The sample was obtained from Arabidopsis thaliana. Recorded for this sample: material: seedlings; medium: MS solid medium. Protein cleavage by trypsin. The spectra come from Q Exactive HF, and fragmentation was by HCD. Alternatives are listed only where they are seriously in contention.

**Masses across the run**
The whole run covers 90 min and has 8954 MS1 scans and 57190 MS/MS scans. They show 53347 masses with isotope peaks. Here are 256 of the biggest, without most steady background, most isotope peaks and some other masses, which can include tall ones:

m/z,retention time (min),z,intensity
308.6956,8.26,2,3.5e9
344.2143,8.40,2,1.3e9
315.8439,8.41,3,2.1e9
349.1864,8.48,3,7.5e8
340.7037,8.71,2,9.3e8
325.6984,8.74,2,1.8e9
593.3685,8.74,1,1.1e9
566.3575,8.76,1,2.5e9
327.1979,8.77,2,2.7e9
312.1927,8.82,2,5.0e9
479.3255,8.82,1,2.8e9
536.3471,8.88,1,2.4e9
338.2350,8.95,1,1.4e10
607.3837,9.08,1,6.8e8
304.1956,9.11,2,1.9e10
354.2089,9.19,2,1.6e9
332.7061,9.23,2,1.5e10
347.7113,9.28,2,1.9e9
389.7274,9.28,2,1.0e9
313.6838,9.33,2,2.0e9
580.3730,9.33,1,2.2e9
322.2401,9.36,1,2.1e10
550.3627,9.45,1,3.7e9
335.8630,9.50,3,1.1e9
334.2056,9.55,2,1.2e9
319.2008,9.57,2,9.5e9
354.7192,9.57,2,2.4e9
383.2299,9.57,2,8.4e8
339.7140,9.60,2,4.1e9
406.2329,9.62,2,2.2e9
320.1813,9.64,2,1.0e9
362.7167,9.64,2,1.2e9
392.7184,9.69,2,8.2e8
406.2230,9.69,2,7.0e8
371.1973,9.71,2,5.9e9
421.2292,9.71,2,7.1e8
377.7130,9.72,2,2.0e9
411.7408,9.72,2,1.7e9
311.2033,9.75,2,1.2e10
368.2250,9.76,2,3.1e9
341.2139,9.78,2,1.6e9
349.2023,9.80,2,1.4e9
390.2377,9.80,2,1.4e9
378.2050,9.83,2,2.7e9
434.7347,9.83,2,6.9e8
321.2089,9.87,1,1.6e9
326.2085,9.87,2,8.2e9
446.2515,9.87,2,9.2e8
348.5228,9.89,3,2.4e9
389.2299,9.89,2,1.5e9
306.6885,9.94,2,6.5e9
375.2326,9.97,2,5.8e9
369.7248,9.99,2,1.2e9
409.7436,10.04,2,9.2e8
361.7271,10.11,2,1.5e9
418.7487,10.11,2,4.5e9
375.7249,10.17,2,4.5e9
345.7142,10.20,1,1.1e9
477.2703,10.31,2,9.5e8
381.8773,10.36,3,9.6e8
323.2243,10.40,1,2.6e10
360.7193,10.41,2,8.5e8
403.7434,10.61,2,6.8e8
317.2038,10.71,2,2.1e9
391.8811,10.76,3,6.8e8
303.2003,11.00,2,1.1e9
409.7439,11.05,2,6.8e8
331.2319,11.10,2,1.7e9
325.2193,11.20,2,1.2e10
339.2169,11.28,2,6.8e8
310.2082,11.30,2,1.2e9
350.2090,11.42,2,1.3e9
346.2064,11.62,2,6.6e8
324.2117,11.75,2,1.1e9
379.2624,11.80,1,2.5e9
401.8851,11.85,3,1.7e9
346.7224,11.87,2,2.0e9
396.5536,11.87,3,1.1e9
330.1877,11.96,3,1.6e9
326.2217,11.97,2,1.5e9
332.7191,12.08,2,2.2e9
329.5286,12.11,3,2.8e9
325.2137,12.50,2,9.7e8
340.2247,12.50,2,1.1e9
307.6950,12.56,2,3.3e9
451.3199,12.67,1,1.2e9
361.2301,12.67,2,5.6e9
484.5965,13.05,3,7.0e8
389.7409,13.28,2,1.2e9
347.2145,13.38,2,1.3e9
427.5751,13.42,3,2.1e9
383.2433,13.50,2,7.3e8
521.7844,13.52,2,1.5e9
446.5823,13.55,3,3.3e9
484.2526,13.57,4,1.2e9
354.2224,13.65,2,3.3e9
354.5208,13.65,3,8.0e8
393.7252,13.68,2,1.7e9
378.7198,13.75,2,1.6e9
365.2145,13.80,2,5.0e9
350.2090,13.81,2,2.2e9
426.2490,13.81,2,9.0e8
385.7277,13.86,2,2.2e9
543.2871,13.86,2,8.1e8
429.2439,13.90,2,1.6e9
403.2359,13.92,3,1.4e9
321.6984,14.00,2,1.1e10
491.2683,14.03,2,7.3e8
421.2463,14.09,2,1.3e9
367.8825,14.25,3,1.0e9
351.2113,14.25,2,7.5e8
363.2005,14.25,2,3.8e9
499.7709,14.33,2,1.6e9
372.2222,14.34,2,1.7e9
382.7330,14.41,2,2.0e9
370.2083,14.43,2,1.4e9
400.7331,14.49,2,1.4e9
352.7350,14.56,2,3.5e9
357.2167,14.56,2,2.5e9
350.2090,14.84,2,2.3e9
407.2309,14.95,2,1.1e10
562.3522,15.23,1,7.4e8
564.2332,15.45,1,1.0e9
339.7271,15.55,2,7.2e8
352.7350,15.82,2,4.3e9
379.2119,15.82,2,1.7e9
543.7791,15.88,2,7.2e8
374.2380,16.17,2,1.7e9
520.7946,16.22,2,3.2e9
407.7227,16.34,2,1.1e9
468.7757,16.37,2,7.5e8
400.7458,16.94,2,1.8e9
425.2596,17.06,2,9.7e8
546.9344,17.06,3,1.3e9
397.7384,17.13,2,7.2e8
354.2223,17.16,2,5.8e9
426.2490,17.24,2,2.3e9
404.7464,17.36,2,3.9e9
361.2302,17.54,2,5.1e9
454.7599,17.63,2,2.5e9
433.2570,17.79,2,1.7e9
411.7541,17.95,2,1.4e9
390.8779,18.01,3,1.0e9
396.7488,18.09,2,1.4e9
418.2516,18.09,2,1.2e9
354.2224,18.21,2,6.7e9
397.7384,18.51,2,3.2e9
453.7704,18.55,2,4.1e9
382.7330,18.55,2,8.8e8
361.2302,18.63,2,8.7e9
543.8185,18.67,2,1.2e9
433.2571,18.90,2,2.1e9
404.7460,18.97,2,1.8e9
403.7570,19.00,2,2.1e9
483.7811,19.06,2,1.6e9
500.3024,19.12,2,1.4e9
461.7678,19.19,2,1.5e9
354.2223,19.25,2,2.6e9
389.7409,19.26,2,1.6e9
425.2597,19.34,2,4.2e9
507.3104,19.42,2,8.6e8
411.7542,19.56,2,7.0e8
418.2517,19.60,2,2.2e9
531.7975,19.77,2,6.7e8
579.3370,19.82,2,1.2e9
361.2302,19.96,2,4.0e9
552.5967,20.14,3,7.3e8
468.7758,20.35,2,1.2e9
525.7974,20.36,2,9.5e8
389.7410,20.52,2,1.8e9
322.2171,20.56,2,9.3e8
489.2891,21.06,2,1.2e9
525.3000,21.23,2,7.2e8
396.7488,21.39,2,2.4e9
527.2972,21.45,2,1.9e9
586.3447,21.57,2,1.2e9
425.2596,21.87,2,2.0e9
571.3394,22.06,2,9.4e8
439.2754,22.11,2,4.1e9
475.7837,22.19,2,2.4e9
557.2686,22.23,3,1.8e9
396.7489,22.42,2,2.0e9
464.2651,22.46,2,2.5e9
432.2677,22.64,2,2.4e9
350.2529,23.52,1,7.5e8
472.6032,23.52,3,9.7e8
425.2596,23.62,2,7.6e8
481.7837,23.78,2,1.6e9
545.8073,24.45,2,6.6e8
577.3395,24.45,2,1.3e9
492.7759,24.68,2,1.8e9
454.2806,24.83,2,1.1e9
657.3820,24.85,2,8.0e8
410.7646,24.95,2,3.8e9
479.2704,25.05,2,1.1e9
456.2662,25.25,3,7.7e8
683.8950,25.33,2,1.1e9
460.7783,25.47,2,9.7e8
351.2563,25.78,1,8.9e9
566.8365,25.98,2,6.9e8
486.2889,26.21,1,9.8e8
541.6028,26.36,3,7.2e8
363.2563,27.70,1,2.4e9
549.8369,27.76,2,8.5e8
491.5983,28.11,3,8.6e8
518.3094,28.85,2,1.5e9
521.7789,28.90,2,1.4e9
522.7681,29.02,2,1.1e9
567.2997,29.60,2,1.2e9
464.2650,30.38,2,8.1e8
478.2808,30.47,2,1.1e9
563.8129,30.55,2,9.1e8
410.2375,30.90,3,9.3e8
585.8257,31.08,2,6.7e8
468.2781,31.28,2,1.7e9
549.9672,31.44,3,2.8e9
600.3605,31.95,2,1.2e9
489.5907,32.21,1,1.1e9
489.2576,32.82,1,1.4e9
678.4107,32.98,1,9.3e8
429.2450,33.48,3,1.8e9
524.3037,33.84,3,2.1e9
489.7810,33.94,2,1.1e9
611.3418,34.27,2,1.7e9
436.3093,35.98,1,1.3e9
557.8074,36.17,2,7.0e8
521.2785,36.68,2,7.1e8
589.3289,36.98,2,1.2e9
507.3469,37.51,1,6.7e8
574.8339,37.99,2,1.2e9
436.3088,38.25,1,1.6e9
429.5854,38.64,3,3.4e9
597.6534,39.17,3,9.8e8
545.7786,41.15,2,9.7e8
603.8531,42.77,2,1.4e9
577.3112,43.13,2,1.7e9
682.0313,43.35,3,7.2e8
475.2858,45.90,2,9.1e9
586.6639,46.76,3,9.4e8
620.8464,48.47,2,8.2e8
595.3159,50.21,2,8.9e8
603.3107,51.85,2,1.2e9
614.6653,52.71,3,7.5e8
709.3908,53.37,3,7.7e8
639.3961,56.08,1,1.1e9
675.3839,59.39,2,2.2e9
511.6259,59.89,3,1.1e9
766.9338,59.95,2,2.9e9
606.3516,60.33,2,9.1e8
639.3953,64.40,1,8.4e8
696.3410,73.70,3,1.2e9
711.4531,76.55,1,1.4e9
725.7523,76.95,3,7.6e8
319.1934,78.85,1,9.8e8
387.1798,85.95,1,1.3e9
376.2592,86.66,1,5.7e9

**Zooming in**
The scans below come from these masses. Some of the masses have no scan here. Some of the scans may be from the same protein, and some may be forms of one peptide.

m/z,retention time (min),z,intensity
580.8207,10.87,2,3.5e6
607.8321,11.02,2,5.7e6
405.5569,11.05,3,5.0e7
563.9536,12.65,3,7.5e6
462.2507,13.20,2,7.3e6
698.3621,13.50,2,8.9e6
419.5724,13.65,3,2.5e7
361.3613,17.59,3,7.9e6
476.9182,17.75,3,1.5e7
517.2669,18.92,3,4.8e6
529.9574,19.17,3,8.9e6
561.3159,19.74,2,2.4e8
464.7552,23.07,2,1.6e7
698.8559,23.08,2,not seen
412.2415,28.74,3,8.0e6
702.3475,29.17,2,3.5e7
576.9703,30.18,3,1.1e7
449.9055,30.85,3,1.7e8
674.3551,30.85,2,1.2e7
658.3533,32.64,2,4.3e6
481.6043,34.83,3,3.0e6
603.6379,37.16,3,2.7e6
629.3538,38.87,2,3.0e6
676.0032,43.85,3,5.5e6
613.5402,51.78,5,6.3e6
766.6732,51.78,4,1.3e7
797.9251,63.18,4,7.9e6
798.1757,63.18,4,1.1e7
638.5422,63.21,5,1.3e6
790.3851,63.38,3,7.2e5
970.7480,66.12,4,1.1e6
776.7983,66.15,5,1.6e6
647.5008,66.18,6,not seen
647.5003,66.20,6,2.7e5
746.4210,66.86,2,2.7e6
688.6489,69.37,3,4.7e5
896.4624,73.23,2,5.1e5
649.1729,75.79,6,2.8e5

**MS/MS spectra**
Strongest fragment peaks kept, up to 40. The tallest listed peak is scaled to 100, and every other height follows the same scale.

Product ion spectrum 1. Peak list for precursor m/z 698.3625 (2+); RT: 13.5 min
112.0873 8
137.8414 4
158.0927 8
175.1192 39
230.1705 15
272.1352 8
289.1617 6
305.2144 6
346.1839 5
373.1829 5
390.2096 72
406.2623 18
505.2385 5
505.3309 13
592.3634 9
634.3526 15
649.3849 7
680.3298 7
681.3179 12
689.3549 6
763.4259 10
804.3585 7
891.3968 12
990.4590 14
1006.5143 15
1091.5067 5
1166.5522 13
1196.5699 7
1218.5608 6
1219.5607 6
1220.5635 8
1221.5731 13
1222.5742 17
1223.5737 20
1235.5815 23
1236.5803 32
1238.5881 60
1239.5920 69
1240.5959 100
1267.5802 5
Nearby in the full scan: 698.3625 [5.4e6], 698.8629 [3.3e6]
Candidate: (+304.21)-TVSGNQDTNR
Confidence in the match: 0.99
Source protein: FACT complex subunit SPT16 (SPT16, O82491)
Peaks accounted for: imm. R-NH3 (112.0873); y1-NH3 (158.0927); y1 (175.1192); y2-NH3 (272.1352); y2 (289.1617); cleaved tag (305.2144); y3-NH3 (373.1829); y3 (390.2096); b1 (406.2623); y4 (505.2385); b2 (505.3309); b3 (592.3634); b4 (649.3849); p-H2O 2+ (689.3549); b5 (763.4259); y7 (804.3585); y8 (891.3968); y9 (990.4590); b7 (1006.5143)

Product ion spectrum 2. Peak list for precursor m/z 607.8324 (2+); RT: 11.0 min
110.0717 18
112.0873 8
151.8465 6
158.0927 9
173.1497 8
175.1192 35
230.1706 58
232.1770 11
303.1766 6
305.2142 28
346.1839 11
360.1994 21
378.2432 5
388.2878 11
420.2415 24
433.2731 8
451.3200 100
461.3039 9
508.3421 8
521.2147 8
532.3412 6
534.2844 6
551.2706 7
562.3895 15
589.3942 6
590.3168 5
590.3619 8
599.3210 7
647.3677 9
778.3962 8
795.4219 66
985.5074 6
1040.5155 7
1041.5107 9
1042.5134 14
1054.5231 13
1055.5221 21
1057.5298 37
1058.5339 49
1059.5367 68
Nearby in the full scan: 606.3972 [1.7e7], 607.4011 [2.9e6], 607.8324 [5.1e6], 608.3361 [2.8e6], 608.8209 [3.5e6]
Candidate: (+304.21)-QVHADNAR
Confidence in the match: 0.90
Source protein: Pre-mRNA-splicing factor ATP-dependent RNA helicase DEAH1 (ESP3, Q8VY00)
Peaks accounted for: imm. H (110.0717); imm. R-NH3 (112.0873); y1-NH3 (158.0927); y1 (175.1192); cleaved tag (305.2142); y3 (360.1994); b1 (433.2731); b2 (532.3412); p-NH3 2+ (599.3210)

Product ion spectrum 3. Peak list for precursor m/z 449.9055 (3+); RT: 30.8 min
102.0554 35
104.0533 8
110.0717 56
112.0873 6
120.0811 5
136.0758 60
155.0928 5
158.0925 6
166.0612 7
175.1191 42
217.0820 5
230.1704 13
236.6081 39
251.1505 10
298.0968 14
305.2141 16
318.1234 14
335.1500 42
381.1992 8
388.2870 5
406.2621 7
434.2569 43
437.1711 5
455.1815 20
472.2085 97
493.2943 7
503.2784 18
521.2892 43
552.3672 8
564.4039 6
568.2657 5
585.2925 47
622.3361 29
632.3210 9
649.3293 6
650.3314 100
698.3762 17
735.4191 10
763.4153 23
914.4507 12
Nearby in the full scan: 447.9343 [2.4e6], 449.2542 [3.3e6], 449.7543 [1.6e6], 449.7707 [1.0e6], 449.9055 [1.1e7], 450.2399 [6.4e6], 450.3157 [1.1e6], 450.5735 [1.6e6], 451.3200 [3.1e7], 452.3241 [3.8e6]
Candidate: (+304.21)-ESELIHC(+57.02)R
Confidence in the match: 0.99
Source protein: Chlorophyll a-b binding protein 6, chloroplastic (LHCA1, Q01667)
Peaks accounted for: imm. E (102.0554); imm. H (110.0717); imm. R-NH3 (112.0873); y1-NH3 (158.0925); y1 (175.1191); int. SE (217.0820); y3 2+ (236.6081); int. IH (251.1505); int. HC(+57.02) (298.0968); cleaved tag (305.2141); y2-NH3 (318.1234); y2 (335.1500); a1 (406.2621); b1 (434.2569); y3-NH3 (455.1815); y3 (472.2085); a2 (493.2943); b2-H2O (503.2784); b2 (521.2892); y4-NH3 (568.2657); y4 (585.2925); a3 (622.3361); b3-H2O (632.3210); b3 (650.3314); y5 (698.3762); a4 (735.4191); b4 (763.4153); y7 (914.4507)

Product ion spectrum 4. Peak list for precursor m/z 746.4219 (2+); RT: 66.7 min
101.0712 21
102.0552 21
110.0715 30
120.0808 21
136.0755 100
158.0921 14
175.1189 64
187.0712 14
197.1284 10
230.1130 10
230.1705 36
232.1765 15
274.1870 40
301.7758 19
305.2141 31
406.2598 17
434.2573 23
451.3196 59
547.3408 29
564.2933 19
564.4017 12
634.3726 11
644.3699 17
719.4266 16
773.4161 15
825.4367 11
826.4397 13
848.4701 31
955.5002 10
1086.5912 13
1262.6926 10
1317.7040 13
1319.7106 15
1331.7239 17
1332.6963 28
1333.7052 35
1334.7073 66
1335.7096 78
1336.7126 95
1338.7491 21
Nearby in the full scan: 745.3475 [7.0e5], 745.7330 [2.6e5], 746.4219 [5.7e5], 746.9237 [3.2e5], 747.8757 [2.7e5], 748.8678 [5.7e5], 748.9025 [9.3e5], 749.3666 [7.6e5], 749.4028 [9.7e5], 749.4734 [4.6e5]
Candidate: (+304.21)-TALEELQEVR
Confidence in the match: 0.99
Source protein: Pre-mRNA-splicing factor ATP-dependent RNA helicase DEAH1 (ESP3, Q8VY00)
Peaks accounted for: imm. Q (101.0712); imm. E (102.0552); y1-NH3 (158.0921); y1 (175.1189); y2 (274.1870); cleaved tag (305.2141); b1 (406.2598); y5 (644.3699); b4 (719.4266); y6 (773.4161); b5 (848.4701); y9 (1086.5912); b9 (1317.7040)

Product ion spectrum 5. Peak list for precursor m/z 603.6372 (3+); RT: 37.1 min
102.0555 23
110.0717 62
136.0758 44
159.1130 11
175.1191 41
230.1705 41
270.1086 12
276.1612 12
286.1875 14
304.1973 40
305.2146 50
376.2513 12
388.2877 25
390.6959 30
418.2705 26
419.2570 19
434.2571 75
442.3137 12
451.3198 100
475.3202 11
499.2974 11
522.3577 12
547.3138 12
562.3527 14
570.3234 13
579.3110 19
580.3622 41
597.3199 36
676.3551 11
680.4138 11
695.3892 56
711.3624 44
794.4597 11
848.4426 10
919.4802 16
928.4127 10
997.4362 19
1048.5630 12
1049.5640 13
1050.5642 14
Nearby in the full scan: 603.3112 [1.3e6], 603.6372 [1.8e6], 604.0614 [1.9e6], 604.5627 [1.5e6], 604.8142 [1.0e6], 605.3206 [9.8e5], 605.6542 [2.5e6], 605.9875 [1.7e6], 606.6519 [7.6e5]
Candidate: (+304.21)-EYNC(+57.02)GSVDEK(+304.21)
Confidence in the match: 0.99
Source protein: GDSL esterase/lipase At5g03610 (At5g03610, Q9LZS7)
Peaks accounted for: imm. E (102.0555); imm. Y (136.0758); cleaved tag (305.2146); b1 (434.2571); y1 (451.3198); y2-H2O (562.3527); b2-H2O (579.3110); y2 (580.3622); b2 (597.3199); y3 (695.3892); b3 (711.3624); y4 (794.4597); b5 (928.4127); b6-H2O (997.4362)

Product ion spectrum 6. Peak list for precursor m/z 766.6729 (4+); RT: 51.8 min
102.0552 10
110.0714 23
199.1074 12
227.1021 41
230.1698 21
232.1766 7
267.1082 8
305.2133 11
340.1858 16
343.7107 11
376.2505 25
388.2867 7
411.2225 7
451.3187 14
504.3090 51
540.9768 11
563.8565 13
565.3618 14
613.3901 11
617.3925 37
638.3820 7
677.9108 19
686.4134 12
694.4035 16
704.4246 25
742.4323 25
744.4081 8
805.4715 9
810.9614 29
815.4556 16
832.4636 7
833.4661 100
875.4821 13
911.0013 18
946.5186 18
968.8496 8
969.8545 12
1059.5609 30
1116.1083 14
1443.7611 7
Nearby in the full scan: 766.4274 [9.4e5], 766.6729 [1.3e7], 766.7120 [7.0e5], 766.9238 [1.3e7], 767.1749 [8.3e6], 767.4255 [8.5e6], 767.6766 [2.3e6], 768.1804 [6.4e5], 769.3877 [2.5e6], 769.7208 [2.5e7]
Candidate: (+304.21)-AQISEPELAAEHEEVK(+304.21)ENK(+304.21)
Confidence in the match: 0.99
Source protein: Dehydrin COR47 (COR47, P31168)
Peaks accounted for: imm. E (102.0552); imm. H (110.0714); int. EP-CO (199.1074); int. EP (227.1021); int. EH (267.1082); cleaved tag (305.2133); int. PEL (340.1858); b1 (376.2505); int. PELA (411.2225); y1 (451.3187); b2 (504.3090); y8 3+ (540.9768); y4 2+ (563.8565); y2 (565.3618); y5 2+ (613.3901); b3 (617.3925); y6 2+ (677.9108); b4-H2O (686.4134); y3 (694.4035); b4 (704.4246); y7 2+ (742.4323); y14 3+ (744.4081); a5 (805.4715); y8 2+ (810.9614); b5-H2O (815.4556); b5 (833.4661); y9 2+ (875.4821); y10 2+ (911.0013); y11 2+ (946.5186); b7 (1059.5609); y14 2+ (1116.1083); b11 (1443.7611)

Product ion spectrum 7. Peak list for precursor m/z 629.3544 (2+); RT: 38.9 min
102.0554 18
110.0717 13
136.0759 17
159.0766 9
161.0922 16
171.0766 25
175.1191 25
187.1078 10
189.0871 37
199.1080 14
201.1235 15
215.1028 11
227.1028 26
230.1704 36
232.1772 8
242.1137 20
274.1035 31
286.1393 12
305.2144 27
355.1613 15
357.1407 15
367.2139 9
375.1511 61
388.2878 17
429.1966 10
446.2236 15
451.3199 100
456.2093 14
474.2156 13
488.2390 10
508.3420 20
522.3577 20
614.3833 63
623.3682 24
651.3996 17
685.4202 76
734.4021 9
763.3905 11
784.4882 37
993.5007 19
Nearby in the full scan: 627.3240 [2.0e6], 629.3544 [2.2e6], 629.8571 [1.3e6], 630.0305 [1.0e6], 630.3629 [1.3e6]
Candidate: TSADVVAYK(+304.21)
Confidence in the match: 0.99
Source protein: FACT complex subunit SPT16 (SPT16, O82491)
Peaks accounted for: imm. Y (136.0759); int. SA (159.0766); a2 (161.0922); b2-H2O (171.0766); int. DV-CO (187.1078); b2 (189.0871); int. DV (215.1028); b3-H2O (242.1137); int. SAD (274.1035); int. ADV (286.1393); cleaved tag (305.2144); b4-H2O (357.1407); b4 (375.1511); a5 (446.2236); y1 (451.3199); b5-H2O (456.2093); b5 (474.2156); y2 (614.3833); y3 (685.4202); y4 (784.4882)

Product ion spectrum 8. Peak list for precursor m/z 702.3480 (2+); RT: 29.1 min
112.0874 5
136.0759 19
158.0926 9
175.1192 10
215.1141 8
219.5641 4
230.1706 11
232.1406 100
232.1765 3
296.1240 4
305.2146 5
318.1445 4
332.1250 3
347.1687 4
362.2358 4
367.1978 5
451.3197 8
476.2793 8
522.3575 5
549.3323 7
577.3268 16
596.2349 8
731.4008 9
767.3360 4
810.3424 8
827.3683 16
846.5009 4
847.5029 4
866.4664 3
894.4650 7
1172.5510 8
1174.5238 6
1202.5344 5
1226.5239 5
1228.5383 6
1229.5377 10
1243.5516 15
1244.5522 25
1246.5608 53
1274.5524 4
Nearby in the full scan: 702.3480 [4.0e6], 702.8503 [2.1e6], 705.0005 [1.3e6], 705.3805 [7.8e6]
Candidate: (+304.21)-NGHRQC(+57.02)DGR
Confidence in the match: 0.65
Source protein: Jacalin-related lectin 38 (JAL38, Q9M1A7), if the peptide is right
Peaks accounted for: imm. R-NH3 (112.0874); y1-NH3 (158.0926); y1 (175.1192); y2-NH3 (215.1141); y2 (232.1406); cleaved tag (305.2146); y3 (347.1687); b2 (476.2793); b7 (1172.5510)

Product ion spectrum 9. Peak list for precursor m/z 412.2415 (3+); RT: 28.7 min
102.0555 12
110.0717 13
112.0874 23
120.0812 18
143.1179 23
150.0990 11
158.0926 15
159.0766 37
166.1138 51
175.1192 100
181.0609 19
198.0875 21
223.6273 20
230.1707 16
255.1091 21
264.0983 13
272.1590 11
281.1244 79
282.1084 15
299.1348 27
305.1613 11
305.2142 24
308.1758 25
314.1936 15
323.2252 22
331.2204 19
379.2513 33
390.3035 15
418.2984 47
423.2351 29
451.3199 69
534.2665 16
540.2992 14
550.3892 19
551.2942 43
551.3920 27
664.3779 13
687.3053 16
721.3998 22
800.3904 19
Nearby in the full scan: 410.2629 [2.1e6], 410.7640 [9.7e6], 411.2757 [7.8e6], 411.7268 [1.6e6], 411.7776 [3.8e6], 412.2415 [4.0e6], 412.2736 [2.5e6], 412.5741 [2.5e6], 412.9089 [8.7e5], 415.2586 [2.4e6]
Candidate: (+304.21)-IIEEDRR
Confidence in the match: 0.60
Source protein: Vacuolar protein-sorting-associated protein 11 homolog (VPS11, Q9SJ40), if the peptide is right
Peaks accounted for: imm. E (102.0555); imm. R-NH3 (112.0874); y1-NH3 (158.0926); y2 2+ (166.1138); y1 (175.1192); y3 2+ (223.6273); cleaved tag (305.2142); y2-NH3 (314.1936); y2 (331.2204); a1 (390.3035); b1 (418.2984); y5-NH3 (687.3053); y6-NH3 (800.3904)

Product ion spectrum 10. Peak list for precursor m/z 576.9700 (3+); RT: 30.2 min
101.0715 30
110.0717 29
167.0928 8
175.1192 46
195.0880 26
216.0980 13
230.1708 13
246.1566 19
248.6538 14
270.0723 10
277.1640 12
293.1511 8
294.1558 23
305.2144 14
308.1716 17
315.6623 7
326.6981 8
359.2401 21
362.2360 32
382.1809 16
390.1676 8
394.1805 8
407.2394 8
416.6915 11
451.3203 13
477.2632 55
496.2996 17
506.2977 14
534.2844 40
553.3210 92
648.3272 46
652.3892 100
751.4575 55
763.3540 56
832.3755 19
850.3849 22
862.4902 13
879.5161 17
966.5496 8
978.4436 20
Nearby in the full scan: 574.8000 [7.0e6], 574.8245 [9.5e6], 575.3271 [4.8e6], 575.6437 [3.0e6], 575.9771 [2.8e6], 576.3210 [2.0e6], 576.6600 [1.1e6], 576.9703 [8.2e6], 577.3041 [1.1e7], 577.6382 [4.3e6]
Candidate: (+304.21)-GDGNDSQVVGHIAR
Confidence in the match: 0.99
Source protein: FACT complex subunit SPT16 (SPT16, O82491)
Peaks accounted for: imm. Q (101.0715); imm. H (110.0717); int. GH-CO (167.0928); y1 (175.1192); int. GH (195.0880); int. SQ (216.0980); y2 (246.1566); y4 2+ (248.6538); y5 2+ (277.1640); int. VGH (294.1558); cleaved tag (305.2144); int. GHI (308.1716); y6 2+ (326.6981); y3 (359.2401); b1 (362.2360); int. VGHI (407.2394); b2 (477.2632); y4 (496.2996); b3 (534.2844); y5 (553.3210); b4 (648.3272); y6 (652.3892); y7 (751.4575); b5 (763.3540); b6-H2O (832.3755); b6 (850.3849); y8-NH3 (862.4902); y8 (879.5161); y9 (966.5496); b7 (978.4436)

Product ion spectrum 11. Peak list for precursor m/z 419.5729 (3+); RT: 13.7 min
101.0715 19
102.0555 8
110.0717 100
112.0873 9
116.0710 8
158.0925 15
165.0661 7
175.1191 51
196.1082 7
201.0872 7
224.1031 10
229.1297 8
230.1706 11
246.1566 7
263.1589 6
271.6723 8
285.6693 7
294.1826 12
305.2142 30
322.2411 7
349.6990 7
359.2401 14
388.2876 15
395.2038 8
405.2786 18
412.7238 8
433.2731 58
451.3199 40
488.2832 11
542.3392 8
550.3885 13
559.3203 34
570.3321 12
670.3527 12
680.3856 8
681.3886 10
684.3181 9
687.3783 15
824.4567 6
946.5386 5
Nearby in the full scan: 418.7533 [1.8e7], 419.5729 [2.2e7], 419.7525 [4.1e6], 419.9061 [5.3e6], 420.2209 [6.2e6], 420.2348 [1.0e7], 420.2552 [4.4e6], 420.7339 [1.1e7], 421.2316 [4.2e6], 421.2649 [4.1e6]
Candidate: (+304.21)-QHQAELAR
Confidence in the match: 0.99
Source protein: FACT complex subunit SPT16 (SPT16, O82491)
Peaks accounted for: imm. Q (101.0715); imm. E (102.0555); imm. H (110.0717); imm. R-NH3 (112.0873); y1-NH3 (158.0925); y1 (175.1191); int. AE (201.0872); y2-NH3 (229.1297); y2 (246.1566); b2 2+ (285.6693); cleaved tag (305.2142); b3 2+ (349.6990); y3 (359.2401); a1 (405.2786); y7 2+ (412.7238); b1 (433.2731); y4 (488.2832); a2 (542.3392); y5 (559.3203); b2 (570.3321); y6-NH3 (670.3527); b3-H2O (680.3856); y6 (687.3783)

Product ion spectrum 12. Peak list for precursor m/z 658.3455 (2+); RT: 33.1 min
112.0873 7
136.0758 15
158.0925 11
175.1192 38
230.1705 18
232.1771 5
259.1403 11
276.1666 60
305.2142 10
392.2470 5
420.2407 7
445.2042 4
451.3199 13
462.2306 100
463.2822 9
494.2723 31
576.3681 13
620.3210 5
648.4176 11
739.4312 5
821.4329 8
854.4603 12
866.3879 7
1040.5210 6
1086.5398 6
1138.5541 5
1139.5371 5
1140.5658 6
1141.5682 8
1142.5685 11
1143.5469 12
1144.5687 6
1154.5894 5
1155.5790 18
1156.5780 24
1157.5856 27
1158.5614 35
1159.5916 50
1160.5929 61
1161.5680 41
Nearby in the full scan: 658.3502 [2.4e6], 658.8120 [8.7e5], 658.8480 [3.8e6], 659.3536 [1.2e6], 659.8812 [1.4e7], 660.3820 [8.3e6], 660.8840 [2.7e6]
Candidate: (+304.21)-GTLYDGETR
Confidence in the match: 0.99
Source protein: GroES-like zinc-binding alcohol dehydrogenase family protein (HER2, F4KAS6)
Peaks accounted for: imm. R-NH3 (112.0873); imm. Y (136.0758); y1-NH3 (158.0925); y1 (175.1192); y2-NH3 (259.1403); y2 (276.1666); cleaved tag (305.2142); y4-NH3 (445.2042); y4 (462.2306); b2 (463.2822); b3 (576.3681); b4 (739.4312); b5 (854.4603); b7 (1040.5210); b8 (1141.5682); b8 13C (1142.5685)

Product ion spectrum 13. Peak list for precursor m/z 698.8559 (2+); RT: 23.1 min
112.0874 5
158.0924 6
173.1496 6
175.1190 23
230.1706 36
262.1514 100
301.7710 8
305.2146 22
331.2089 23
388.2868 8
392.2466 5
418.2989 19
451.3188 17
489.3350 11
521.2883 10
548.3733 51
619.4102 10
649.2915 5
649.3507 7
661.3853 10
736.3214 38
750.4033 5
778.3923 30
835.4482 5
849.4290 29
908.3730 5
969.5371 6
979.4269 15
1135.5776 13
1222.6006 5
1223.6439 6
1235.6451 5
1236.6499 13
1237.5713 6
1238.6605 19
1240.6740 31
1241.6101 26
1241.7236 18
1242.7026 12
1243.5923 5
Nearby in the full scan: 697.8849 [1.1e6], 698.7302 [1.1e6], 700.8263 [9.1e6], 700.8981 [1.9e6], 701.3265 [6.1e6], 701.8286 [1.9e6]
Candidate: (+304.21)-LAGDSSGAGDSR
Confidence in the match: 0.90
Source protein: FACT complex subunit SPT16 (SPT16, O82491)
Peaks accounted for: imm. R-NH3 (112.0874); y1-NH3 (158.0924); y1 (175.1190); y2 (262.1514); cleaved tag (305.2146); b1 (418.2989); b2 (489.3350); y7 (649.2915); b4 (661.3853); y8 (736.3214); b6 (835.4482); y10 (908.3730); b11 (1222.6006)

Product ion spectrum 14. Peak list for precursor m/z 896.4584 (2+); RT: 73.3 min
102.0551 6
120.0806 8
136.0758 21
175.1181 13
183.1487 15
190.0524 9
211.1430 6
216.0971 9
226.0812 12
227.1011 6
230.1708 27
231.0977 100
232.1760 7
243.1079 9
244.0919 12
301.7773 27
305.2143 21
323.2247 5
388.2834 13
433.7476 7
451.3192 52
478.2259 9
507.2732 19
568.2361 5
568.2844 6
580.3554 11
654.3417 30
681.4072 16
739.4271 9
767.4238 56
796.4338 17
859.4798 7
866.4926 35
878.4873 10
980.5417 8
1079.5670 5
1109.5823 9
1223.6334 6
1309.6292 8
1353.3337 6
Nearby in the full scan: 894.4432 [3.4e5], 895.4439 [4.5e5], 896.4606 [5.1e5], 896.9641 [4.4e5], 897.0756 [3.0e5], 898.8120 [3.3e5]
Candidate: (+304.21)-SDFIVNENQPLPD
Confidence in the match: 0.99
Source protein: T1N15.25 (Q9LP61)
Peaks accounted for: imm. E (102.0551); imm. F (120.0806); int. PL-CO (183.1487); int. PL (211.1430); int. NE-CO (216.0971); int. NE-H2O (226.0812); y2 (231.0977); int. NQ (243.1079); int. NE (244.0919); cleaved tag (305.2143); b2 (507.2732); b3 (654.3417); a4 (739.4271); b4 (767.4238); b5 (866.4926); b6 (980.5417); b7 (1109.5823); b8 (1223.6334)

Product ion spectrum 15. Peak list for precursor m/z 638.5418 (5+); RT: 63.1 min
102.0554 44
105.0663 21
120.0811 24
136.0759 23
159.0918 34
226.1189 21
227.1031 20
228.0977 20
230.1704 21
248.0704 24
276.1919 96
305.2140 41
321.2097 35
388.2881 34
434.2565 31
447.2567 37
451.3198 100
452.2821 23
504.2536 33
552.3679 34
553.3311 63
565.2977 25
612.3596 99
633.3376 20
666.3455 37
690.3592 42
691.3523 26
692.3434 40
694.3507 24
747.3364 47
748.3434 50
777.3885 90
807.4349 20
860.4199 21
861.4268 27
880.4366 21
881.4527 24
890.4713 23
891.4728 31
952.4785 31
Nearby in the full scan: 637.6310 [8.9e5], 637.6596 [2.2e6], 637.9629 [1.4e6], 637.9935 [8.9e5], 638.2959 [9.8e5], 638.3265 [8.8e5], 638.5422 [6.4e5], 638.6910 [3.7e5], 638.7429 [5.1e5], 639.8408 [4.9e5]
Candidate: (+304.21)-EEEVK(+304.21)PQETTTLESEFDHK(+304.21)
Confidence in the match: 0.90
Source protein: Dehydrin COR47 (COR47, P31168)
Peaks accounted for: imm. E (102.0554); imm. F (120.0811); cleaved tag (305.2140); b1 (434.2565); y1 (451.3198); b5 2+ (612.3596); b3 (692.3434)
Probably mixed in: (+304.21)-TMEVDAVIGADGANSR, charge 3, m/z 637.32; its peaks: y5 (504.2536); b3 (666.3455); y8 (747.3364); y9 (860.4199); b5 (880.4366)

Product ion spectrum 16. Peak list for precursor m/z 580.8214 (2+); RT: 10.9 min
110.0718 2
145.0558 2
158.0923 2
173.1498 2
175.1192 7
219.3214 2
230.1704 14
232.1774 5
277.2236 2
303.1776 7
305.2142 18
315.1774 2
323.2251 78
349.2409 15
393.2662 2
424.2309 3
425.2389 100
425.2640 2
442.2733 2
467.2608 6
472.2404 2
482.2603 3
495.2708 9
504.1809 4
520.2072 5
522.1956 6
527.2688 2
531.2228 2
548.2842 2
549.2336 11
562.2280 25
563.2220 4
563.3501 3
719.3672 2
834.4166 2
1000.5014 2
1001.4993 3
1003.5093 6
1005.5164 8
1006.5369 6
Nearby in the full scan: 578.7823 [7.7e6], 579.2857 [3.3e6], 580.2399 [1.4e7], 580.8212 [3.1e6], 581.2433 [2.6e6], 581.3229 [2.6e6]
Candidate: (+304.21)-HSVTEQR
Confidence in the match: 0.90
Source protein: Transcription factor BIM2 (BIM2, Q9CAA4)
Peaks accounted for: imm. H (110.0718); y1-NH3 (158.0923); y1 (175.1192); y2 (303.1776); cleaved tag (305.2142); b1 (442.2733); y6 (719.3672)

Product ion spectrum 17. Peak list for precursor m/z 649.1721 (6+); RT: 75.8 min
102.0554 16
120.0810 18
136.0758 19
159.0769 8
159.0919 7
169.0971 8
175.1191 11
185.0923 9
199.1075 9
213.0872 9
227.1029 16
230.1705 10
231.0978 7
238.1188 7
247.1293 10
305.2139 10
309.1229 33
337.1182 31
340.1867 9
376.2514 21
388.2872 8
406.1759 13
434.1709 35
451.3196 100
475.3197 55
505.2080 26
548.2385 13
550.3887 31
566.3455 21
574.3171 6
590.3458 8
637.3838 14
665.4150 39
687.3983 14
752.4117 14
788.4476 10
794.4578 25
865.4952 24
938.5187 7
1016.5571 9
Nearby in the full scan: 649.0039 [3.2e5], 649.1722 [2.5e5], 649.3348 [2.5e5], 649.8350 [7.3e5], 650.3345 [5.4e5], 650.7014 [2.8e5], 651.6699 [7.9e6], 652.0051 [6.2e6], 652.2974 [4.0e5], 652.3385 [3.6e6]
Candidate: (+304.21)-AVPDTLDPTPEILDEPASEVPSSSSISVDADK(+304.21)
Confidence in the match: 0.90
Source protein: Small ribosomal subunit protein uS10c (RPS10, Q9LK61)
Peaks accounted for: imm. E (102.0554); cleaved tag (305.2139); int. PEI (340.1867); b1 (376.2514); y1 (451.3196); b2 (475.3197); y2 (566.3455); y3 (637.3838); b4 (687.3983); y4 (752.4117); b5 (788.4476); y6 (938.5187); b7 (1016.5571)

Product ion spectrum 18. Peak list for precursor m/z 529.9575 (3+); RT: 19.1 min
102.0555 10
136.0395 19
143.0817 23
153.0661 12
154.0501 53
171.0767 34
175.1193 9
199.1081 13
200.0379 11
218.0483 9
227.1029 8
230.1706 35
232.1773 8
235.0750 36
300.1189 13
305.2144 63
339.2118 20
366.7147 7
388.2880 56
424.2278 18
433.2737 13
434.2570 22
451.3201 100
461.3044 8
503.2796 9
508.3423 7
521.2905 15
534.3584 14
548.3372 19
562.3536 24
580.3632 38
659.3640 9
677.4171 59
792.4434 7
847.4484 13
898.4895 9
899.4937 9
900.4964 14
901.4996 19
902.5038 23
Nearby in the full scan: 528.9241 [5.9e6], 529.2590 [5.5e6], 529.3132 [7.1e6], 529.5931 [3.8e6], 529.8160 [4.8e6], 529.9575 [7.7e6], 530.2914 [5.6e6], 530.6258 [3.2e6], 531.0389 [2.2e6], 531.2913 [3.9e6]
Candidate: SM(+15.99)EK(+304.21)DPEK(+304.21)
Confidence in the match: 0.99
Source protein: Chlorophyll a-b binding protein 6, chloroplastic (LHCA1, Q01667)
Peaks accounted for: imm. E (102.0555); b2-CH4SO (171.0767); b2 (235.0750); b3-CH4SO (300.1189); cleaved tag (305.2144); y3 2+ (339.2118); y1 (451.3201); y2-H2O (562.3536); y2 (580.3632); y3 (677.4171); y4 (792.4434); b5-CH4SO (847.4484)

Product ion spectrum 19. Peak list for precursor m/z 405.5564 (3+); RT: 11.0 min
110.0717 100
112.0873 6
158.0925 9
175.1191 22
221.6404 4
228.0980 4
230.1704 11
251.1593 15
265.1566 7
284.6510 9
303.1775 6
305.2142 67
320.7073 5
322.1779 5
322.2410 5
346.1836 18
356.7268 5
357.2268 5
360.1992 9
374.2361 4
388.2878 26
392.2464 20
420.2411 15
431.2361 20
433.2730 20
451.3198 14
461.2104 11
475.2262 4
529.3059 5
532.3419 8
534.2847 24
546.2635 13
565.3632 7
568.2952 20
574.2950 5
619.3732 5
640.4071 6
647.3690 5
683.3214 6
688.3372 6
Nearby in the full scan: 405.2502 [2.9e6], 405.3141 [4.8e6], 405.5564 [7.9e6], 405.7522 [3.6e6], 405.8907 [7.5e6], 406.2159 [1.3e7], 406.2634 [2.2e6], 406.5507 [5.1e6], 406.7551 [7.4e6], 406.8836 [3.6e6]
The same neutral mass as scan 2, in a different charge state and at about the same time. Recurring here: scan 2's b1, b2, y1 and y3.
Candidate: (+304.21)-QVHADNAR
Confidence in the match: 0.99
Source protein: Pre-mRNA-splicing factor ATP-dependent RNA helicase DEAH1 (ESP3, Q8VY00)
Peaks accounted for: imm. H (110.0717); imm. R-NH3 (112.0873); y1-NH3 (158.0925); y1 (175.1191); cleaved tag (305.2142); y3 (360.1992); b1 (433.2730); y4 (475.2262); b2 (532.3419); y5 (546.2635); y6 (683.3214)

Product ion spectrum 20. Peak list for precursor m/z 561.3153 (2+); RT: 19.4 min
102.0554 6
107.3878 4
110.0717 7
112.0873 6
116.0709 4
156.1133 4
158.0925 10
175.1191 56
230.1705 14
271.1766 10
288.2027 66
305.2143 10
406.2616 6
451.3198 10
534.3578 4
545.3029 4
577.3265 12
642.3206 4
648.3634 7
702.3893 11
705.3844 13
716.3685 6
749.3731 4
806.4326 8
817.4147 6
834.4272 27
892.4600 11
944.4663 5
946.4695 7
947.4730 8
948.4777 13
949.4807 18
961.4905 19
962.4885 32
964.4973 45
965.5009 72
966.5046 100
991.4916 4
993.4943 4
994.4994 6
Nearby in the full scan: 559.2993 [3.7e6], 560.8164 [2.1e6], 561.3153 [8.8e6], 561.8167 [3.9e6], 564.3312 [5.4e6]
Candidate: (+304.21)-TGNAGEIR
Confidence in the match: 0.99
Source protein: Peroxidase 16 (PER16, Q96518) (or a close relative)
Peaks accounted for: imm. E (102.0554); imm. R-NH3 (112.0873); y1-NH3 (158.0925); y1 (175.1191); y2-NH3 (271.1766); y2 (288.2027); cleaved tag (305.2143); b1 (406.2616); y5 (545.3029); b3 (577.3265); y6-NH3 (642.3206); b4 (648.3634); b5 (705.3844); y7 (716.3685); a6 (806.4326); b6 (834.4272)

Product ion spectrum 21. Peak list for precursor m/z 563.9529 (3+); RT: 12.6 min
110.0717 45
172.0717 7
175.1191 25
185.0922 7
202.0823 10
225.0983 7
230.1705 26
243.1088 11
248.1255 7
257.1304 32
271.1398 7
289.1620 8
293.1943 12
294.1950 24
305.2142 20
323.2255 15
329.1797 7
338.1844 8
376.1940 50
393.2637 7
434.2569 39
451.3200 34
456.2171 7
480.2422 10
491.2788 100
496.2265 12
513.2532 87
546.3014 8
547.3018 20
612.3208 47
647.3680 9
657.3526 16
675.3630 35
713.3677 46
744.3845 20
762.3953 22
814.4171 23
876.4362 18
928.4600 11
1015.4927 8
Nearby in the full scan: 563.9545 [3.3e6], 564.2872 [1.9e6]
Candidate: (+304.21)-EGPSSNTTVHSNR
Confidence in the match: 0.99
Source protein: Transcription factor BIM2 (BIM2, Q9CAA4)
Peaks accounted for: imm. H (110.0717); y1 (175.1191); int. PS (185.0922); int. SN (202.0823); int. HS (225.0983); y4-H2O 2+ (248.1255); y4 2+ (257.1304); y2 (289.1620); cleaved tag (305.2142); int. TVH (338.1844); y3 (376.1940); b1 (434.2569); y8-NH3 2+ (456.2171); b2 (491.2788); y4-NH3 (496.2265); y4 (513.2532); y5 (612.3208); a4 (647.3680); b4-H2O (657.3526); b4 (675.3630); y6 (713.3677); b5-H2O (744.3845); b5 (762.3953); y7 (814.4171); b6 (876.4362); y8 (928.4600); y9 (1015.4927)

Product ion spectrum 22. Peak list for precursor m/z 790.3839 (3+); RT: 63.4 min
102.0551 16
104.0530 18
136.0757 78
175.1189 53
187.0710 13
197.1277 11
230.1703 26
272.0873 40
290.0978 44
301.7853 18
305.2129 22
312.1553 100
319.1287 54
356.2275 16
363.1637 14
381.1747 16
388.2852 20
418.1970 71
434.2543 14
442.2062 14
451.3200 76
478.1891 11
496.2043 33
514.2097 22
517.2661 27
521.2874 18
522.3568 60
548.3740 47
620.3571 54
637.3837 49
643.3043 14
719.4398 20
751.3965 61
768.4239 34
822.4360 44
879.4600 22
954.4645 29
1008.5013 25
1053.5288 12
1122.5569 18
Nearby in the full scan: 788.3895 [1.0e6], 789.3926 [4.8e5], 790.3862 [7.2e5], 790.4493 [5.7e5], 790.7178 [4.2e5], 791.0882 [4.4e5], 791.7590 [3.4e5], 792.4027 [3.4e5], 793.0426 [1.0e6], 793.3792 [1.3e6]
Candidate: (+304.21)-ESVMAGENYEDAMDAK(+304.21) selected as M+1
Confidence in the match: 0.99
Source protein: Pre-mRNA-splicing factor ATP-dependent RNA helicase DEAH1 (ESP3, Q8VY00)
Peaks accounted for: imm. E (102.0551); imm. M (104.0530); imm. Y (136.0757); int. GE (187.0710); cleaved tag (305.2129); b1 (434.2543); y1 (451.3200); b2 (521.2874); y2 (522.3568); b3 (620.3571); y3 (637.3837); b4 (751.3965); y4 (768.4239); b5 (822.4360); b6 (879.4600); b7 (1008.5013)

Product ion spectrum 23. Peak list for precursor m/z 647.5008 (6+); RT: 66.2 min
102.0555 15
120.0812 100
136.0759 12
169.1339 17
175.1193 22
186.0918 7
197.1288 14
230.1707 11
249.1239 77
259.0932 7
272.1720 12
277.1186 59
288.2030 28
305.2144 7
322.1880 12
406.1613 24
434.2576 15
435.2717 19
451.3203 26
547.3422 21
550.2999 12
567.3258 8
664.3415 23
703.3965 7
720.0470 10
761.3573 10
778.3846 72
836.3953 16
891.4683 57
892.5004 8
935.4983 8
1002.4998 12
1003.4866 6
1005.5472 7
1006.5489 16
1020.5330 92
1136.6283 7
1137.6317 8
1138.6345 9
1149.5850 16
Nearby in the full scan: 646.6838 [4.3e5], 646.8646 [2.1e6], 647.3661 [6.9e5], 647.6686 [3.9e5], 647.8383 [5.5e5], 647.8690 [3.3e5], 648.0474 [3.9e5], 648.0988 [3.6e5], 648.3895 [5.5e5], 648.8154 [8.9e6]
Candidate: (+304.21)-TAEDDVPVSTTIPVPVSESVVEHDHPEEEK(+304.21)
Confidence in the match: 0.60
Source protein: Dehydrin COR47 (COR47, P31168), if the peptide is right
Peaks accounted for: imm. E (102.0555); cleaved tag (305.2144); y1 (451.3203); b5 (836.3953); y5 (935.4983)

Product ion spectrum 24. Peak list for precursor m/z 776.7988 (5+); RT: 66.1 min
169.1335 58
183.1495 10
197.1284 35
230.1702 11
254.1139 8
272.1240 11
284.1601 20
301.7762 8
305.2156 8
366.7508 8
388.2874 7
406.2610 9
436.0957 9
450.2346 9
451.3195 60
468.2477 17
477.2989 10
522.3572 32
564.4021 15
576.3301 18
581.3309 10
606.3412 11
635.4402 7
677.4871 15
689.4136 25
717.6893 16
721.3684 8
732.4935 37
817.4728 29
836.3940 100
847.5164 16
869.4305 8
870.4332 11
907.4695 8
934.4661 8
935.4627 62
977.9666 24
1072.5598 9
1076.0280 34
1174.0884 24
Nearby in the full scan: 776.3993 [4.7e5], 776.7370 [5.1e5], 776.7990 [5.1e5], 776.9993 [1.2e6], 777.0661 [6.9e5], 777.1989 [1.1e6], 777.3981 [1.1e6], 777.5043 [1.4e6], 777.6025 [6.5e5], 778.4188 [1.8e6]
Candidate: (+304.21)-TAEDDVPVSTTIPVPVSESVVEHDHPEEEK(+304.21)
Confidence in the match: 0.90
Source protein: Dehydrin COR47 (COR47, P31168)
Peaks accounted for: int. VP-CO (169.1335); int. VP (197.1284); int. PVS (284.1601); cleaved tag (305.2156); b1 (406.2610); y1 (451.3195); b2 (477.2989); b3 (606.3412); y16 3+ (717.6893); b4 (721.3684); b5 (836.3940); a6 (907.4695); b6 (935.4627); y14 2+ (977.9666); y6 (1072.5598); y16 2+ (1076.0280); y18 2+ (1174.0884)
Probably mixed in: (+304.21)-EAALQC(+57.02)C(+57.02)DEVDPLAK(+304.21), charge 3, m/z 776.40; its peaks: y2 (522.3572); b3 (576.3301); y3 (635.4402); b4 (689.4136); y4 (732.4935); b5 (817.4728); y5 (847.5164)

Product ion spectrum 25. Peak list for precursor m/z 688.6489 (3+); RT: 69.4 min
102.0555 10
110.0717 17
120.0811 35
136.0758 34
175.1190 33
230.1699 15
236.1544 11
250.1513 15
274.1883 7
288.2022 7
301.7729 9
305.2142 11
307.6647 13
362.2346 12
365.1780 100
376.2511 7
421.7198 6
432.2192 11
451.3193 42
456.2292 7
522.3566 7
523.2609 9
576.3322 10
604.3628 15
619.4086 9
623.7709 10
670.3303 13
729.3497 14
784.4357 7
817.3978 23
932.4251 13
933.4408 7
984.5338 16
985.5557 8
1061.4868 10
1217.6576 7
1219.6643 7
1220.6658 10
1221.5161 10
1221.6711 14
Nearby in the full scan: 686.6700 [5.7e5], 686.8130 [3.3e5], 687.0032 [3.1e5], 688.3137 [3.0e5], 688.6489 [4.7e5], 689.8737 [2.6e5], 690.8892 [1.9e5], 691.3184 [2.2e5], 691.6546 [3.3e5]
Candidate: (+304.21)-GHDDLC(+57.02)EDFFAYNR selected as M+1
Confidence in the match: 0.99
Source protein: GroES-like zinc-binding alcohol dehydrogenase family protein (HER2, F4KAS6)
Peaks accounted for: imm. E (102.0555); imm. H (110.0717); imm. F (120.0811); imm. Y (136.0758); y1 (175.1190); b2 2+ (250.1513); cleaved tag (305.2142); b3 2+ (307.6647); b1 (362.2346); b4 2+ (365.1780); b5 2+ (421.7198); y4 (523.2609); b8 2+ (623.7709); y5 (670.3303); b4 (729.3497); y6 (817.3978); y7 (932.4251)

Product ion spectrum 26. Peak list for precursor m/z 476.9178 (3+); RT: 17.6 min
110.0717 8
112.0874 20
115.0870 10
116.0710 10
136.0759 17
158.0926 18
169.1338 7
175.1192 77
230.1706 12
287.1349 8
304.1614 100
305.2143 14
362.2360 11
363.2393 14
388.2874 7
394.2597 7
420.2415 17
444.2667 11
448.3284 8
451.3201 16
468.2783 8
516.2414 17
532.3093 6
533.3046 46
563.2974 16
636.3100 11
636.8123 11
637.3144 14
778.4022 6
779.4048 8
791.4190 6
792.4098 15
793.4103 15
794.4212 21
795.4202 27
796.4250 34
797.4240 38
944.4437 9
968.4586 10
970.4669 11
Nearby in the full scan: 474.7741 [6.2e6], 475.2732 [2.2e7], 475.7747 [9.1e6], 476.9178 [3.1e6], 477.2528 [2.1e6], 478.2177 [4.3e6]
Candidate: (+304.21)-YSTTRPDER
Confidence in the match: 0.80
Source protein: FACT complex subunit SPT16 (SPT16, O82491), if the peptide is right
Peaks accounted for: imm. R-NH3 (112.0874); imm. Y (136.0759); y1-NH3 (158.0926); y1 (175.1192); y2-NH3 (287.1349); y2 (304.1614); cleaved tag (305.2143); b1 (468.2783); y4 (516.2414); b7 2+ (563.2974); y8-NH3 (944.4437)

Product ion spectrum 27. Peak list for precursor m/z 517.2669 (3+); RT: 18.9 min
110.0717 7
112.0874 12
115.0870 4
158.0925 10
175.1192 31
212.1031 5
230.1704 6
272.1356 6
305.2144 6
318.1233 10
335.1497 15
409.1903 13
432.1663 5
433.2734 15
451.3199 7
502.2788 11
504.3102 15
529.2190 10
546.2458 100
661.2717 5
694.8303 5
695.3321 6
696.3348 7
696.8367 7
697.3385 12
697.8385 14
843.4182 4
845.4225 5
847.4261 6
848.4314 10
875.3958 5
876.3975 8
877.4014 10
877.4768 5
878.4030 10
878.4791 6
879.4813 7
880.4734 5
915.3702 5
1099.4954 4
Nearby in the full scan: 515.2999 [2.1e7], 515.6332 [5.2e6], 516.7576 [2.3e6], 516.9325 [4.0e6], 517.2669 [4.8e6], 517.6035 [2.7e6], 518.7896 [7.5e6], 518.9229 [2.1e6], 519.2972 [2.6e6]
Candidate: (+304.21)-QALDRDPNC(+57.02)R selected as M+1
Confidence in the match: 0.99
Source protein: Peroxidase 16 (PER16, Q96518)
Peaks accounted for: imm. R-NH3 (112.0874); y1-NH3 (158.0925); y1 (175.1192); int. PN (212.1031); int. DR (272.1356); cleaved tag (305.2144); y2-NH3 (318.1233); y2 (335.1497); y6 2+ (409.1903); y3-NH3 (432.1663); b1 (433.2734); b6 2+ (502.2788); b2 (504.3102); y4-NH3 (529.2190); y4 (546.2458); y5 (661.2717); y7-NH3 (915.3702); y9-NH3 (1099.4954)

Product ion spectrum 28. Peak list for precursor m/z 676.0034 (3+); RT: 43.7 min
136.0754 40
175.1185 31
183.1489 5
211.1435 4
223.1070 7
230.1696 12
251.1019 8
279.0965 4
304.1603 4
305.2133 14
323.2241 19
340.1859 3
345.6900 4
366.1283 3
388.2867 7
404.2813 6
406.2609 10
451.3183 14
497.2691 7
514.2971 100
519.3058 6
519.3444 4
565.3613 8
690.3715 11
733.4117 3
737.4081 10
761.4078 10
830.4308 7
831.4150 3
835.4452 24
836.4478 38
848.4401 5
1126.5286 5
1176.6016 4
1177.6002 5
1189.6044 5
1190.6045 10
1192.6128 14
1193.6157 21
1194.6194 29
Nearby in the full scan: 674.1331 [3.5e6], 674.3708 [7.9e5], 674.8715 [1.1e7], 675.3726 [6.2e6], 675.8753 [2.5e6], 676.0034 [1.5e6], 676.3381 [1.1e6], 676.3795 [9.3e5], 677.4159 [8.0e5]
Candidate: (+304.21)-VDNGASYDYGDNK(+304.21)
Confidence in the match: 0.99
Source protein: K Homology domain-containing protein (C24_LOCUS8841, A0A5S9X187)
Peaks accounted for: imm. Y (136.0754); cleaved tag (305.2133); int. SYD (366.1283); b1 (404.2813); y1 (451.3183); b2 (519.3058); y2 (565.3613); b4 (690.3715); a5 (733.4117); y4 (737.4081); b5 (761.4078); b6-H2O (830.4308); b6-NH3 (831.4150); b6 (848.4401); b8 (1126.5286)

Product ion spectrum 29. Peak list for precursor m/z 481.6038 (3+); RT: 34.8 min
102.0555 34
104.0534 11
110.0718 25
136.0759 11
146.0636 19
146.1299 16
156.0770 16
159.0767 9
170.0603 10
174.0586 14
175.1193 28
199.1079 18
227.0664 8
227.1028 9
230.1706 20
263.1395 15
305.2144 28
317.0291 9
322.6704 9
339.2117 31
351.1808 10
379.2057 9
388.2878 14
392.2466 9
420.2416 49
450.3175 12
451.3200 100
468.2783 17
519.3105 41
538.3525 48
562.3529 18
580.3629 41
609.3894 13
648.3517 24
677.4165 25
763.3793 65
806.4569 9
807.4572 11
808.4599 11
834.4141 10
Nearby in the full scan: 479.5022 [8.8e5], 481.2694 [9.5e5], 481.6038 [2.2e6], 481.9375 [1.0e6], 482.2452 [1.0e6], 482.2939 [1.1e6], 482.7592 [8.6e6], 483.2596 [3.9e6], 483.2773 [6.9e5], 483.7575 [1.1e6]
Candidate: (+304.21)-DVEDAASK(+304.21)
Confidence in the match: 0.98
Source protein: Pre-mRNA-splicing factor ATP-dependent RNA helicase DEAH1 (ESP3, Q8VY00)
Peaks accounted for: imm. E (102.0555); int. AS (159.0767); cleaved tag (305.2144); a1 (392.2466); b1 (420.2416); y1 (451.3200); b2 (519.3105); y2 (538.3525); y3 (609.3894); b3 (648.3517); b4 (763.3793); b5 (834.4141)

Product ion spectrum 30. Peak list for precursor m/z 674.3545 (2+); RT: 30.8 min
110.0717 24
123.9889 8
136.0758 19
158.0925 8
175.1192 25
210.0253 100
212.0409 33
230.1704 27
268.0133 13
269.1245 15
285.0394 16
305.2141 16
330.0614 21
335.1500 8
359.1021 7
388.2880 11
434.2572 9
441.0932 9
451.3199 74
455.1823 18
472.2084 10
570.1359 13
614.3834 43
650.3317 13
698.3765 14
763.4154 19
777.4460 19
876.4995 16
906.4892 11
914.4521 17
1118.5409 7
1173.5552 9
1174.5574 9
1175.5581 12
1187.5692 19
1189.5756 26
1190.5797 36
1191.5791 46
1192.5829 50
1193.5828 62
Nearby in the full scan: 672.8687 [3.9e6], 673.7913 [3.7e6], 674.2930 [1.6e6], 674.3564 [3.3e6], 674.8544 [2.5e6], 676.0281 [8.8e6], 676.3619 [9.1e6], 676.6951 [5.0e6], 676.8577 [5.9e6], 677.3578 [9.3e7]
Same neutral mass as scan 3, at another charge and at about the same time. The peaks in common include that scan's b1, b3, b4, y1, y2, y3, y5 and y7.
Candidate: (+304.21)-ESELIHC(+57.02)R
Confidence in the match: 0.99
Source protein: Chlorophyll a-b binding protein 6, chloroplastic (LHCA1, Q01667)
Peaks accounted for: imm. H (110.0717); y1-NH3 (158.0925); y1 (175.1192); cleaved tag (305.2141); y2 (335.1500); b1 (434.2572); y3-NH3 (455.1823); y3 (472.2084); b3 (650.3317); y5 (698.3765); b4 (763.4154); b5 (876.4995); y7 (914.4521)

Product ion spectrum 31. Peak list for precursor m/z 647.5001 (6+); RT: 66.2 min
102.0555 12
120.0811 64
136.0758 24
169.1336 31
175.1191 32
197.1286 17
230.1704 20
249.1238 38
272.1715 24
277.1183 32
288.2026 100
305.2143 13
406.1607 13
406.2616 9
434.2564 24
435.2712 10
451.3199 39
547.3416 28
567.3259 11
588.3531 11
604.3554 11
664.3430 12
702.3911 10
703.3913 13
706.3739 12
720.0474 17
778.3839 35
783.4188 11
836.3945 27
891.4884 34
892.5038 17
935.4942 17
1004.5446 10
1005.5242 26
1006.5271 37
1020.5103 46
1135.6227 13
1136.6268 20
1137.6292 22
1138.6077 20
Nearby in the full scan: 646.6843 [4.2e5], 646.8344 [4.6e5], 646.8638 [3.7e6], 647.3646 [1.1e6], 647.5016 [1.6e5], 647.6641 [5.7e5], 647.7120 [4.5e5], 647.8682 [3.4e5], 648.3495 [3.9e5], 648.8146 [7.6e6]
The same neutral mass as scan 24, at another charge and at about the same time. Shared peaks include scan 24's b1, b5 and y1.
Candidate: (+304.21)-TAEDDVPVSTTIPVPVSESVVEHDHPEEEK(+304.21)
Confidence in the match: 0.60
Source protein: Dehydrin COR47 (COR47, P31168), if the peptide is right
Peaks accounted for: imm. E (102.0555); cleaved tag (305.2143); b1 (406.2616); y1 (451.3199); b5 (836.3945); y5 (935.4942)

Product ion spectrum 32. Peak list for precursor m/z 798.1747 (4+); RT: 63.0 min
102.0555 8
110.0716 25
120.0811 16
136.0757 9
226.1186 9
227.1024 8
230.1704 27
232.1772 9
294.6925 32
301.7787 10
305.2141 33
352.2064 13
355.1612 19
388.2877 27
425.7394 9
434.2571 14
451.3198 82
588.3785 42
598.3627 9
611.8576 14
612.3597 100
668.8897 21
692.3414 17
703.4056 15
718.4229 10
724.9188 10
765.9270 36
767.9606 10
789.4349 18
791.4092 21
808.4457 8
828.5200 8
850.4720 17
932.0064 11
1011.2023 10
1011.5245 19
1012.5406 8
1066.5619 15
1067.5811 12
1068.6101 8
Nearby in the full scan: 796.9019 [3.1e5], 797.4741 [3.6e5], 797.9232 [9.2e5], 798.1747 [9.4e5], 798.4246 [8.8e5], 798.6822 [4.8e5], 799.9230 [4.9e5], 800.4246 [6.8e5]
Candidate: (+304.21)-EEEVK(+304.21)PQETTTLESEFDHK(+304.21) selected as M+1
Confidence in the match: 0.99
Source protein: Dehydrin COR47 (COR47, P31168)
Peaks accounted for: imm. E (102.0555); imm. H (110.0716); imm. F (120.0811); int. PQ (226.1186); y2 2+ (294.6925); cleaved tag (305.2141); y3 2+ (352.2064); int. PQE (355.1612); y4 2+ (425.7394); b1 (434.2571); y1 (451.3198); y2 (588.3785); b5 2+ (612.3597); b3 (692.3414); y3 (703.4056); b7 2+ (724.9188); b8 2+ (789.4349); b4 (791.4092); y4 (850.4720); b11-H2O 2+ (932.0064)

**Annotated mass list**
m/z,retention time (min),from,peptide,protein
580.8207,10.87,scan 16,(+304.21)-HSVTEQR,BIM2
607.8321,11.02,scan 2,(+304.21)-QVHADNAR,ESP3
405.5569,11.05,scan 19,(+304.21)-QVHADNAR,ESP3
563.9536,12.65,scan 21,(+304.21)-EGPSSNTTVHSNR,BIM2
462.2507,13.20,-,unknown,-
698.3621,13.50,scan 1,(+304.21)-TVSGNQDTNR,SPT16
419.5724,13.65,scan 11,(+304.21)-QHQAELAR,SPT16
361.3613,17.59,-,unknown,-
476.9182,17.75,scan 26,(+304.21)-YSTTRPDER (uncertain),"SPT16, if the peptide is right"
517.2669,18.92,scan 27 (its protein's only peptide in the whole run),(+304.21)-QALDRDPNC(+57.02)R selected as M+1,PER16 (rests on one peptide)
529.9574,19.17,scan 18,SM(+15.99)EK(+304.21)DPEK(+304.21),LHCA1
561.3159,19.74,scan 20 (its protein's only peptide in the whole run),(+304.21)-TGNAGEIR,PER16 (or a close relative) (rests on one peptide)
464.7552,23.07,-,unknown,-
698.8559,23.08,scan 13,(+304.21)-LAGDSSGAGDSR,SPT16
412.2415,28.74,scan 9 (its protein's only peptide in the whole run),(+304.21)-IIEEDRR (uncertain),"VPS11, if the peptide is right (rests on one peptide)"
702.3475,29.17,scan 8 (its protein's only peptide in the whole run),(+304.21)-NGHRQC(+57.02)DGR (uncertain),"JAL38, if the peptide is right (rests on one peptide)"
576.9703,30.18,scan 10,(+304.21)-GDGNDSQVVGHIAR,SPT16
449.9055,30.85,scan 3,(+304.21)-ESELIHC(+57.02)R,LHCA1
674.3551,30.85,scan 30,(+304.21)-ESELIHC(+57.02)R,LHCA1
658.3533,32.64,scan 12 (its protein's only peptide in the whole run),(+304.21)-GTLYDGETR,HER2 (rests on one peptide)
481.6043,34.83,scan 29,(+304.21)-DVEDAASK(+304.21),ESP3
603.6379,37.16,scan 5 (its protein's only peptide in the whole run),(+304.21)-EYNC(+57.02)GSVDEK(+304.21),At5g03610 (rests on one peptide)
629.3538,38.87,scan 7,TSADVVAYK(+304.21),SPT16
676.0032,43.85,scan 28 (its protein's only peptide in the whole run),(+304.21)-VDNGASYDYGDNK(+304.21),K Homology domain-containing protein (A0A5S9X187) (rests on one peptide)
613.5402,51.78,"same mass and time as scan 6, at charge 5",(+304.21)-AQISEPELAAEHEEVK(+304.21)ENK(+304.21),COR47
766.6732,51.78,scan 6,(+304.21)-AQISEPELAAEHEEVK(+304.21)ENK(+304.21),COR47
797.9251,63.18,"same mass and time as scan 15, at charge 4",(+304.21)-EEEVK(+304.21)PQETTTLESEFDHK(+304.21),COR47
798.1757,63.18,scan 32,(+304.21)-EEEVK(+304.21)PQETTTLESEFDHK(+304.21) selected as M+1,COR47
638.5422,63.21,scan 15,(+304.21)-EEEVK(+304.21)PQETTTLESEFDHK(+304.21),COR47
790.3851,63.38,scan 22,(+304.21)-ESVMAGENYEDAMDAK(+304.21) selected as M+1,ESP3
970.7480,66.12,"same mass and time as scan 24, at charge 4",(+304.21)-TAEDDVPVSTTIPVPVSESVVEHDHPEEEK(+304.21),COR47
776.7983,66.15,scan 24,(+304.21)-TAEDDVPVSTTIPVPVSESVVEHDHPEEEK(+304.21),COR47
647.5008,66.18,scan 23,(+304.21)-TAEDDVPVSTTIPVPVSESVVEHDHPEEEK(+304.21) (uncertain),"COR47, if the peptide is right"
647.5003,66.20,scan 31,(+304.21)-TAEDDVPVSTTIPVPVSESVVEHDHPEEEK(+304.21) (uncertain),"COR47, if the peptide is right"
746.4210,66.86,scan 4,(+304.21)-TALEELQEVR,ESP3
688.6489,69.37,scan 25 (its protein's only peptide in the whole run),(+304.21)-GHDDLC(+57.02)EDFFAYNR selected as M+1,HER2 (rests on one peptide)
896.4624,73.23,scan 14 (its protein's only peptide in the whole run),(+304.21)-SDFIVNENQPLPD,T1N15.25 (Q9LP61) (rests on one peptide)
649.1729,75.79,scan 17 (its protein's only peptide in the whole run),(+304.21)-AVPDTLDPTPEILDEPASEVPSSSSISVDADK(+304.21),RPS10 (rests on one peptide)

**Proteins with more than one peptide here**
- Scans 1, 7, 10, 11 and 13: 5 peptides of FACT complex subunit SPT16 (SPT16, O82491). These scans cover residues 151-164, 502-509, 519-530, 535-543 and 582-591 of its 1074 residues. Scan 26 may belong here too.
- Scans 2, 4, 19, 22 and 29: 4 peptides of Pre-mRNA-splicing factor ATP-dependent RNA helicase DEAH1 (ESP3, Q8VY00). These scans cover residues 367-382, 392-401, 865-872 and 1026-1033 of its 1044 residues.
- Scans 3, 18 and 30: 2 peptides of Chlorophyll a-b binding protein 6, chloroplastic (LHCA1, Q01667). These scans cover residues 85-92 and 157-164 of its 241 residues.
- Scans 6, 15, 24 and 32: 3 peptides of Dehydrin COR47 (COR47, P31168). These scans cover residues 42-79 and 154-183 of its 265 residues. Scans 23 and 31 may belong here too.
- Scans 12 and 25: 2 peptides of GroES-like zinc-binding alcohol dehydrogenase family protein (HER2, F4KAS6). These scans cover residues 158-171 and 174-182 of its 427 residues.
- Scans 16 and 21: 2 peptides of Transcription factor BIM2 (BIM2, Q9CAA4). These scans cover residues 23-35 and 50-56 of its 311 residues.
- Scans 20 and 27: 2 peptides of Peroxidase 16 (PER16, Q96518). These scans cover residues 105-114 and 309-316 of its 323 residues. 1 of the peptides could also come from a close relative.